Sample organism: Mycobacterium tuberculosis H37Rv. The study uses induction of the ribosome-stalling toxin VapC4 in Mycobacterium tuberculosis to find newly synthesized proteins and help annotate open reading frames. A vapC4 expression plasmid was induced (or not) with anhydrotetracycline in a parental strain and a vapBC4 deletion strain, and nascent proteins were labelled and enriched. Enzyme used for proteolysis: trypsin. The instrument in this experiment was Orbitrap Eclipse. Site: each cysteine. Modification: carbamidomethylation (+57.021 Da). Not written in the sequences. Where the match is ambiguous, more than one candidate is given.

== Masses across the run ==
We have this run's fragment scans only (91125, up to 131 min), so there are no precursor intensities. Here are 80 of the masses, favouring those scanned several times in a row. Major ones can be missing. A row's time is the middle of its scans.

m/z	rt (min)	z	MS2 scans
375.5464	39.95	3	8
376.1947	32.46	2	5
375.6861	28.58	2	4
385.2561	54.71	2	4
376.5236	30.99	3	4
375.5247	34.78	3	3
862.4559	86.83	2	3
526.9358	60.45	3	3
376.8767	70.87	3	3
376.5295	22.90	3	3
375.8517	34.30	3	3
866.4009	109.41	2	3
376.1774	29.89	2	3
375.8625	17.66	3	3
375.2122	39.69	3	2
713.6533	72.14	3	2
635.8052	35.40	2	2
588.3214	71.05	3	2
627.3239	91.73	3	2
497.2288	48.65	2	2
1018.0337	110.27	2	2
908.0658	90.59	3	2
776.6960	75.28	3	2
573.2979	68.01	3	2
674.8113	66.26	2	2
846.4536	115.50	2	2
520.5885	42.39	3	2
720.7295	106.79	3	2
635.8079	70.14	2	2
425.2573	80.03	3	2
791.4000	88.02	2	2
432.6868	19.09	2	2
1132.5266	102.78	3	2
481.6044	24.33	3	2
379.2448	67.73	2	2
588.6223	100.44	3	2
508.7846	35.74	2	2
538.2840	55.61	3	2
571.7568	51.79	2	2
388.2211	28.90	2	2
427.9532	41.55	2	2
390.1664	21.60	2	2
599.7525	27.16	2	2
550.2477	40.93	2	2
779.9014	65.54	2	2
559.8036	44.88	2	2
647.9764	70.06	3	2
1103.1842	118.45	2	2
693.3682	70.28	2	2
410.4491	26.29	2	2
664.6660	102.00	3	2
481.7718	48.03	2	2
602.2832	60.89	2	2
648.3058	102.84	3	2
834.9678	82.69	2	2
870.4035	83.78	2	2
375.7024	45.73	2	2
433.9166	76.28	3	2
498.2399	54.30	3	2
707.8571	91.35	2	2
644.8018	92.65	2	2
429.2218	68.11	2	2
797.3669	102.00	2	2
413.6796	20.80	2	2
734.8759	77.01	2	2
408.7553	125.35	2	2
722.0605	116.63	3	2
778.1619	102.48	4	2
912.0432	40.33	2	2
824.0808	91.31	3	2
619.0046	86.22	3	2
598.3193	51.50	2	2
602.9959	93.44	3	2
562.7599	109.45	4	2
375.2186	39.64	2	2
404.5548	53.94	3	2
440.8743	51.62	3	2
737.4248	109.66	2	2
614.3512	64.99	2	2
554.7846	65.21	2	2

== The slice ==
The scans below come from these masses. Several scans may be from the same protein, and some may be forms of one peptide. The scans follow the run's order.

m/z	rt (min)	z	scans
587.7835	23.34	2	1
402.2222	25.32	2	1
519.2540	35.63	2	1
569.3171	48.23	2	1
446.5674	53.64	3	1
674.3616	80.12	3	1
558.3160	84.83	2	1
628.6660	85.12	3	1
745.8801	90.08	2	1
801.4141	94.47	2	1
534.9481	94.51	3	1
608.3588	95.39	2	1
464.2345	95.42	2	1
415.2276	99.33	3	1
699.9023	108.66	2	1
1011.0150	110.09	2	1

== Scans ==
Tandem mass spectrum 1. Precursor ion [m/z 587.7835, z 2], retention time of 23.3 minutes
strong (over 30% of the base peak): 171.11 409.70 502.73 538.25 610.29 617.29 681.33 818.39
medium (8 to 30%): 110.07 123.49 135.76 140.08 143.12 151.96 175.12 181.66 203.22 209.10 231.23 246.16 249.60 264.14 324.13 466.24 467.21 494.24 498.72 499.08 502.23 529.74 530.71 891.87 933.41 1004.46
Assignment: VAADHASNYAR (0.99)
From: Uncharacterized protein Rv2239c (Rv2239c, P9WLG9)
Interpreted peaks:
175.12,y1 +R
246.16,y2 +A
610.29,y5 +SNY
681.33,y6 +A
818.39,y7 +H
409.70,y7²⁺
933.41,y8 +D
467.21,y8²⁺
1004.46,y9 +A
502.73,y9²⁺
538.25,y10²⁺ +A
171.11,b2 +VA
494.24,b5 +ADH
529.74,y10-NH3²⁺
143.12,a2
466.24,a5
209.10,int(HA)
324.13,int(ADH)
110.07,imm. H

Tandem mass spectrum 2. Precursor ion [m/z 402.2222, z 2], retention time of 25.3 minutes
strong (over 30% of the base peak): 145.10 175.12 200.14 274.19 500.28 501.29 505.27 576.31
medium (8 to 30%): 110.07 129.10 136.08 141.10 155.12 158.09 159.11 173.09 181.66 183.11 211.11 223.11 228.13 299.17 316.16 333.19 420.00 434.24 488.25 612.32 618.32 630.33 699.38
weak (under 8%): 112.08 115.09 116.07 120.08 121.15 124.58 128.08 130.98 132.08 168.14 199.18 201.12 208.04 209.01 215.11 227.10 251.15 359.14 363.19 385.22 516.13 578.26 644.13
Assignment: NLAATTGR (0.99)
From: Possible transcriptional regulatory protein (Rv1473A, L7N691)
Interpreted peaks:
175.12,y1 +R
333.19,y3 +TG
434.24,y4 +T
505.27,y5 +A
576.31,y6 +A
228.13,b2 +NL
299.17,b3 +A
158.09,y1-NH3
215.11,y2-NH3
316.16,y3-NH3
488.25,y5-NH3
211.11,b2-NH3
200.14,a2
145.10,int(AT-CO)
173.09,int(AT)

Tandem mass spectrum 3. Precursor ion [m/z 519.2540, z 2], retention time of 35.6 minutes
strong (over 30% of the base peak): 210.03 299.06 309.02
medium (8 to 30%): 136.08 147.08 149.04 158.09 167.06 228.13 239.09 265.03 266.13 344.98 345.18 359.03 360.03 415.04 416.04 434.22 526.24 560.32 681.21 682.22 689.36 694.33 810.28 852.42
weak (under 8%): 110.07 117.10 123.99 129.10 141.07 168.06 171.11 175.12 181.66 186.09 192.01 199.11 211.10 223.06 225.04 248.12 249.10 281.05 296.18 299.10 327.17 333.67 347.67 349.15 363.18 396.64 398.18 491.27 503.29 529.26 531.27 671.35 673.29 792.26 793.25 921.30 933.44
Assignment: NAYEGGASIR (0.99)
From: Possible transcriptional regulatory protein (Rv1473A, L7N691)
Interpreted peaks:
175.12,y1 +R
503.29,y5
560.32,y6 +G
689.36,y7 +E
852.42,y8 +Y
186.09,b2 +NA
349.15,b3 +Y
671.35,y7-H2O
158.09,a2
136.08,imm. Y

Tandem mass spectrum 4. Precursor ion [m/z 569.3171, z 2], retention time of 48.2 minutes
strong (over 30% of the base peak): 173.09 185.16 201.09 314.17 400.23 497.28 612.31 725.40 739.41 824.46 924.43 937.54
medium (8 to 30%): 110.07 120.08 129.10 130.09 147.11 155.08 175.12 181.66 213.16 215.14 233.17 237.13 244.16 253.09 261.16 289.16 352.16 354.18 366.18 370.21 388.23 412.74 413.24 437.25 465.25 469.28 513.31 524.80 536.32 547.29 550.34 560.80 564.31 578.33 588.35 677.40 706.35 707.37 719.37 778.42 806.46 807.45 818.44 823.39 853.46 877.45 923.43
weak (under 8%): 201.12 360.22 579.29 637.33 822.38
Assignment: AEIVLDHVNK (0.99)
From: Trehalose import ATP-binding protein SugC (sugC, P9WQI3)
Interpreted peaks:
147.11,y1 +K
261.16,y2 +N
360.22,y3 +V
497.28,y4 +H
612.31,y5 +D
725.40,y6 +L
824.46,y7 +V
412.74,y7²⁺
937.54,y8 +I
469.28,y8²⁺
201.09,b2 +AE
314.17,b3 +I
413.24,b4 +V
129.10,y1-H2O
130.09,y1-NH3
806.46,y7-H2O
524.80,y9-H2O²⁺
173.09,a2
185.16,int(IV-CO)
213.16,int(IV)
237.13,int(HV)
253.09,int(DH)
352.16,int(DHV)
366.18,int(LDH)
465.25,int(VLDH)
110.07,imm. H

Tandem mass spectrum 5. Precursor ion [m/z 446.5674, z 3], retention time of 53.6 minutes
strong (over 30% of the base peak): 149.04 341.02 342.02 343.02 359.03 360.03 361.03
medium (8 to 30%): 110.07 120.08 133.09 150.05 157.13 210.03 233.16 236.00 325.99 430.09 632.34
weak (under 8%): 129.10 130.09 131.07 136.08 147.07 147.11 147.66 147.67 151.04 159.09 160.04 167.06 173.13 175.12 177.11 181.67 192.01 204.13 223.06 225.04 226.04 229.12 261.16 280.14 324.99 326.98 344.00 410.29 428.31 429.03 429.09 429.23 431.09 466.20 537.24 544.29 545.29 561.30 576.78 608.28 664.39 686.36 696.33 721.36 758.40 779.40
Assignment: none found

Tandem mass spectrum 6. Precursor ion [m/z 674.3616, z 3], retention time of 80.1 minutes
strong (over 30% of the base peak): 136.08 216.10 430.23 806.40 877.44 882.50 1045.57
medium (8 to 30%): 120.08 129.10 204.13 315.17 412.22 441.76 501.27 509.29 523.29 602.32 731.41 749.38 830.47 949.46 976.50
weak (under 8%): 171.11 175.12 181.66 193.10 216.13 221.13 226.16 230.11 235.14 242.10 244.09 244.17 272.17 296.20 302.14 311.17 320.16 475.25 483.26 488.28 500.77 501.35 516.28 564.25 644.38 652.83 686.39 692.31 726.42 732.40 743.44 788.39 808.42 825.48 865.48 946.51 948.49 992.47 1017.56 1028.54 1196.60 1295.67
Assignment: TNVSKPVVGYVAGFTAPEGK (0.99)
From: Succinate--CoA ligase [ADP-forming] subunit alpha (sucD, P9WGC7)
Interpreted peaks:
204.13,y2 +GK
430.23,y4 +PE
501.27,y5 +A
602.32,y6 +T
749.38,y7 +F
806.40,y8 +G
877.44,y9 +A
976.50,y10 +V
1196.60,y12 +GY
1295.67,y13 +V
216.10,b2 +TN
315.17,b3 +V
726.42,b7
825.48,b8 +V
882.50,b9 +G
441.76,b9²⁺
1045.57,b10 +Y
523.29,b10²⁺
129.10,y1-H2O
412.22,y4-H2O
483.26,y5-H2O
788.39,y8-H2O
865.48,b9-NH3
1028.54,b10-NH3
171.11,int(VA)
216.13,int(SK)
226.16,int(KP)
296.20,int(PVV)
320.16,int(VGY)
516.28,int(PVVGY)
120.08,imm. F
136.08,imm. Y

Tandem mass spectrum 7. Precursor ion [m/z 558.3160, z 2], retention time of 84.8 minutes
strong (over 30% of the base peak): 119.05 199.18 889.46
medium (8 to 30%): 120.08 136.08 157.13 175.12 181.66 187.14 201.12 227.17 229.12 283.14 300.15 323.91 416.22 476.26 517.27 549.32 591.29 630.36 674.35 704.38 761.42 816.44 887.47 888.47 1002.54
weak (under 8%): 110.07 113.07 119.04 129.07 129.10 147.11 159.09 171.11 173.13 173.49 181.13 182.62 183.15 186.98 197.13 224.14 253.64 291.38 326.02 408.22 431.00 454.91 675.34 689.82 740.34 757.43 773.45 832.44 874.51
Assignment: ILGQLDAVMR (0.99)
From: Uncharacterized HTH-type transcriptional regulator Rv0043c (Rv0043c, P9WMG9)
Interpreted peaks:
175.12,y1 +R
476.26,y4 +AVM
591.29,y5 +D
704.38,y6 +L
832.44,y7 +Q
889.46,y8 +G
1002.54,y9 +L
227.17,b2 +IL
199.18,a2
549.32,precursor-H2O²⁺
Likely interfering peptide: DIAWLTPSGR/2 at m/z 558.30, with b2 229.12, b3 300.15, y5 517.27, y6 630.36, y7 816.44, y8 887.47

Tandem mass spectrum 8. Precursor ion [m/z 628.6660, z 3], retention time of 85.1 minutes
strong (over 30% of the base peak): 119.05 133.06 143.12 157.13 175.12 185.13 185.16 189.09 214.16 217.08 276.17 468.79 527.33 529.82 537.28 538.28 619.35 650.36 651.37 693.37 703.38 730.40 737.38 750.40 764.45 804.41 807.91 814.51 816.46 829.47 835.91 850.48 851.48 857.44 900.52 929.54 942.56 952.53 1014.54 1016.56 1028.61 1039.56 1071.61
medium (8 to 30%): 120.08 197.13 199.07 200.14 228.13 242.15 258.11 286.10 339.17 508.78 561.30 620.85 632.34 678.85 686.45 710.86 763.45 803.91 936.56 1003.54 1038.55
Assignment: GIVDNPDDVRVDLITSR (0.90)
From: RNA-binding protein KhpA (khpA, P9WFM7)
Interpreted peaks:
175.12,y1 +R
529.82,y9²⁺
693.37,y12²⁺ +PDD
750.40,y13²⁺ +N
807.91,y14²⁺ +D
857.44,y15²⁺ +V
143.12,a2
Likely interfering peptide: QVVILAAGLDTR/2 at m/z 628.37, with b2 228.13, y2 276.17, y5 561.30, y6 632.34, y7 703.38, y8 816.46, y9 929.54, y10 1028.61

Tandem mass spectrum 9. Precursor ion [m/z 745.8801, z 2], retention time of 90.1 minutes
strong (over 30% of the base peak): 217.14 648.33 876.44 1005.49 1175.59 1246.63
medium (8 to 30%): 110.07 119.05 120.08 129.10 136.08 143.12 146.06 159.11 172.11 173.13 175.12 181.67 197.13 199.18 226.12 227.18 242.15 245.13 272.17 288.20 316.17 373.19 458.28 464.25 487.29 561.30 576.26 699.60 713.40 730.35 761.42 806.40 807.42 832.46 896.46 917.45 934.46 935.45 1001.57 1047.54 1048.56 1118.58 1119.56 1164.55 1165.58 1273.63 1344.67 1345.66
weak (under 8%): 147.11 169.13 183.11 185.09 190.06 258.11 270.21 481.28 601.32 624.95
Assignment: MIAGLEDISSGELR (0.99)
From: Trehalose import ATP-binding protein SugC (sugC, P9WQI3)
Interpreted peaks:
175.12,y1 +R
288.20,y2 +L
561.30,y5 +SGE
648.33,y6 +S
761.42,y7 +I
876.44,y8 +D
1005.49,y9 +E
1118.58,y10 +L
1175.59,y11 +G
1246.63,y12 +A
245.13,b2 +MI
316.17,b3 +A
373.19,b4 +G
730.35,b7 +LED
217.14,a2
242.15,int(IAG)

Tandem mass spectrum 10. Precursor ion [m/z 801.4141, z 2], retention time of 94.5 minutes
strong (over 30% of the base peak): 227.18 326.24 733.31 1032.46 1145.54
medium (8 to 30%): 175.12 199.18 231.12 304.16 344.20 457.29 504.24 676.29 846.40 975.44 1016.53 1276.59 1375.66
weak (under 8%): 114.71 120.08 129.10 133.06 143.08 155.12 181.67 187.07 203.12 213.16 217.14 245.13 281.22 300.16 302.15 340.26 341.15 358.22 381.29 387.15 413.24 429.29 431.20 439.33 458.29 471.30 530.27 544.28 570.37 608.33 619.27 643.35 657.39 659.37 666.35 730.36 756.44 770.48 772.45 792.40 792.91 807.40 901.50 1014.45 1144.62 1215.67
Assignment: LIVMIGEIGGDAEER (0.99)
From: Succinate--CoA ligase [ADP-forming] subunit alpha (sucD, P9WGC7)
Interpreted peaks:
175.12,y1 +R
304.16,y2 +E
504.24,y4 +AE
619.27,y5 +D
676.29,y6 +G
733.31,y7 +G
846.40,y8 +I
975.44,y9 +E
1032.46,y10 +G
1145.54,y11 +I
1276.59,y12 +M
1375.66,y13 +V
227.18,b2 +LI
326.24,b3 +V
457.29,b4 +M
570.37,b5 +I
756.44,b7 +GE
1014.45,y10-H2O
199.18,a2
429.29,a4
792.91,precursor-NH3²⁺
187.07,int(GE)
203.12,int(VM-CO)
213.16,int(IV)
217.14,int(MI-CO)
231.12,int(VM)
245.13,int(MI)
300.16,int(IGE)
302.15,int(MIG)
344.20,int(IVM)
413.24,int(IGEI)
431.20,int(MIGE)
Likely interfering peptide: AAEDAKDEIEELLR/2 at m/z 801.40, with b2 143.08, b4 387.15, y5 659.37, y6 772.45, y7 901.50, y8 1016.53, y9 1144.62, y10 1215.67

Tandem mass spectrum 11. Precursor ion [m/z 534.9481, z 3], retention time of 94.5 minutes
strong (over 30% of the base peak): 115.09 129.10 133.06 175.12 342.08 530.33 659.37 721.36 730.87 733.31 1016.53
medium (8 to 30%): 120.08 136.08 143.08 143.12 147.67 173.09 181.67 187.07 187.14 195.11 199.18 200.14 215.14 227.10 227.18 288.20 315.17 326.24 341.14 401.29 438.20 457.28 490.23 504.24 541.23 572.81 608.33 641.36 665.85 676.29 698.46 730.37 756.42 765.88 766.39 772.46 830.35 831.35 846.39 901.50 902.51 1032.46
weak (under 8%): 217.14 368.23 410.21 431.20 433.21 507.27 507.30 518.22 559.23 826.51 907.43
Assignment: LIVMIGEIGGDAEER at M+1 (0.99)
From: Succinate--CoA ligase [ADP-forming] subunit alpha (sucD, P9WGC7)
Interpreted peaks:
175.12,y1 +R
433.21,y3 +EE
504.24,y4 +A
676.29,y6 +GD
733.31,y7 +G
846.39,y8 +I
1032.46,y10 +GE
227.18,b2 +LI
326.24,b3 +V
457.28,b4 +M
199.18,a2

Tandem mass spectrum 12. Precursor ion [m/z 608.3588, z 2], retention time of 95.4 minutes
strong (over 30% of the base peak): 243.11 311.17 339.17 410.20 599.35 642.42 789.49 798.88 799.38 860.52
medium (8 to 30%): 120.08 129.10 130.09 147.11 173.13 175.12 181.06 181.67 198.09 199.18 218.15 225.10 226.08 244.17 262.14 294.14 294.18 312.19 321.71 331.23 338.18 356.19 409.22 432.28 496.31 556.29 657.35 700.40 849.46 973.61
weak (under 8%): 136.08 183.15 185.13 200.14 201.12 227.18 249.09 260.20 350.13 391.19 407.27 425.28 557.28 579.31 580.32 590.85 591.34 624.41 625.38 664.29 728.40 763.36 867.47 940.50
Assignment: QNIAFPLTLAK (0.99)
From: Trehalose import ATP-binding protein SugC (sugC, P9WQI3)
Interpreted peaks:
147.11,y1 +K
218.15,y2 +A
331.23,y3 +L
432.28,y4 +T
642.42,y6 +PL
321.71,y6²⁺
789.49,y7 +F
860.52,y8 +A
973.61,y9 +I
243.11,b2 +QN
356.19,b3 +I
129.10,y1-H2O
130.09,y1-NH3
200.14,y2-H2O
201.12,y2-NH3
624.41,y6-H2O
225.10,b2-H2O
226.08,b2-NH3
338.18,b3-H2O
339.17,b3-NH3
409.22,b4-H2O
410.20,b4-NH3
556.29,b5-H2O
867.47,b8-H2O
599.35,precursor-H2O²⁺
185.13,int(IA)
496.31,int(PLTLA)
120.08,imm. F

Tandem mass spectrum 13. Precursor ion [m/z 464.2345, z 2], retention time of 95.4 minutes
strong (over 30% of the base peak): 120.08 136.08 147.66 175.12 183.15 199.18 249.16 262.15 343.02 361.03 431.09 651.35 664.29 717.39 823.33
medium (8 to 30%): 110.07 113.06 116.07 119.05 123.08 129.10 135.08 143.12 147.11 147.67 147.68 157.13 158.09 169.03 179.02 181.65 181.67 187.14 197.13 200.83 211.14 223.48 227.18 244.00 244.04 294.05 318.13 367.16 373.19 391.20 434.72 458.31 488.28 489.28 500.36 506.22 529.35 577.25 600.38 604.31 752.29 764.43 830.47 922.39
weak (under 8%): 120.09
Assignment: no peptide assigned

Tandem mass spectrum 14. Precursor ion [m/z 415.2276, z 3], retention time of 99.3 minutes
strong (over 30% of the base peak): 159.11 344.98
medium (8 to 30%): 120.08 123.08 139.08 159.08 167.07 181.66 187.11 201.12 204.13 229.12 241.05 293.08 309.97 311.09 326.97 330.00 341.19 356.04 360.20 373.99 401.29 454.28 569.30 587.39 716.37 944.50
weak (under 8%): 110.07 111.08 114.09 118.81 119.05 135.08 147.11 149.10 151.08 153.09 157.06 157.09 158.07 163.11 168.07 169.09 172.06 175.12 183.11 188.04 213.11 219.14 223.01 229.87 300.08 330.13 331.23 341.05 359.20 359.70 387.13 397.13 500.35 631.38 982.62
Assignment: SVLDLFDLHGK (0.99)
From: Probable short-chain type dehydrogenase/reductase (Rv1928c, P95286)
Interpreted peaks:
147.11,y1 +K
204.13,y2 +G
341.19,y3 +H
454.28,y4 +L
569.30,y5 +D
716.37,y6 +F
187.11,b2 +SV
159.11,a2
110.07,imm. H
120.08,imm. F

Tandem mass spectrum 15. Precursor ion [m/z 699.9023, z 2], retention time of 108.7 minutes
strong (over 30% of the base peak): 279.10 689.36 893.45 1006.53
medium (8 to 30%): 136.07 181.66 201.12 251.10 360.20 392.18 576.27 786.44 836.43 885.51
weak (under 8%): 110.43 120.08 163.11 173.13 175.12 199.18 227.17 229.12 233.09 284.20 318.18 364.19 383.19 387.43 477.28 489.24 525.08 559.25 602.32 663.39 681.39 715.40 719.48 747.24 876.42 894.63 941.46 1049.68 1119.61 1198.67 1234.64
Assignment: TVAELVAIAEGIGR (0.90)
Interpreted peaks:
175.12,y1 +R
602.32,y6
715.40,y7 +I
786.44,y8 +A
885.51,y9 +V
1198.67,y12 +AEL
201.12,b2 +TV
383.19,b4-H2O
173.13,a2
Likely interfering peptide: YDLLGFLSEGAGR/2 at m/z 699.36, with b2 279.10, y4 360.20, b3 392.18, y5 489.24, y6 576.27, y7 689.36, y8 836.43, y9 893.45, y10 1006.53, y11 1119.61, y12 1234.64

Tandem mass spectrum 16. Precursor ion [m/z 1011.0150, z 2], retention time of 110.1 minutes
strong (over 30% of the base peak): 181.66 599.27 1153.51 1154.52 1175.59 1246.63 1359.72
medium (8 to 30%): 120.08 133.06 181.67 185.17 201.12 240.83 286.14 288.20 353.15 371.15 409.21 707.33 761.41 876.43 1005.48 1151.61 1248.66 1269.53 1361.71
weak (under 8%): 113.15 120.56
Relative to scan 9, the neutral mass is about 530.27 Da heavier. Recurring here: scan 9's y2, y7, y9, y11 and y12.
Assignment: TTTLNMIAGLEDISSGELR (0.90)
From: Trehalose import ATP-binding protein SugC (sugC, P9WQI3)
Interpreted peaks:
288.20,y2 +LR
761.41,y7
1005.48,y9 +ED
1175.59,y11 +GL
1246.63,y12 +A
1359.72,y13 +I
286.14,b3-H2O
201.12,int(IS)

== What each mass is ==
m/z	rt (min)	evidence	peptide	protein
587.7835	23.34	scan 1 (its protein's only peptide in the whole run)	VAADHASNYAR	Rv2239c (rests on one peptide)
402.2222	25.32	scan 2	NLAATTGR	Possible transcriptional regulatory protein (L7N691)
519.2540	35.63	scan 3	NAYEGGASIR	Possible transcriptional regulatory protein (L7N691)
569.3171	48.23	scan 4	AEIVLDHVNK	sugC
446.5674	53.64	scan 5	unknown	-
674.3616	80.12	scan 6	TNVSKPVVGYVAGFTAPEGK	sucD
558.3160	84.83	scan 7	ILGQLDAVMR	Rv0043c
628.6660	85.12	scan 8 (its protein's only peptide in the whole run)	GIVDNPDDVRVDLITSR	khpA (rests on one peptide)
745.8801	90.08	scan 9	MIAGLEDISSGELR	sugC
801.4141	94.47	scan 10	LIVMIGEIGGDAEER	sucD
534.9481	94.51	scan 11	LIVMIGEIGGDAEER at M+1	sucD
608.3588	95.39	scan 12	QNIAFPLTLAK	sugC
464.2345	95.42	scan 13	unknown	-
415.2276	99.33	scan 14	SVLDLFDLHGK	Probable short-chain type dehydrogenase/reductase (P95286)
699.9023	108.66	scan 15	TVAELVAIAEGIGR	-
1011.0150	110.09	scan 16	TTTLNMIAGLEDISSGELR	sugC

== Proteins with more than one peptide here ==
- Scans 2 and 3: 2 peptides of Possible transcriptional regulatory protein (Rv1473A, L7N691). These scans cover residues 17-34 of its 63 residues.
- Scans 4, 9, 12 and 16: 4 peptides of Trehalose import ATP-binding protein SugC (sugC, P9WQI3). These scans cover residues 2-11, 44-62 and 95-105 of its 393 residues.
- Scans 6, 10 and 11: 2 peptides of Succinate--CoA ligase [ADP-forming] subunit alpha (sucD, P9WGC7). These scans cover residues 215-229 and 236-255 of its 303 residues.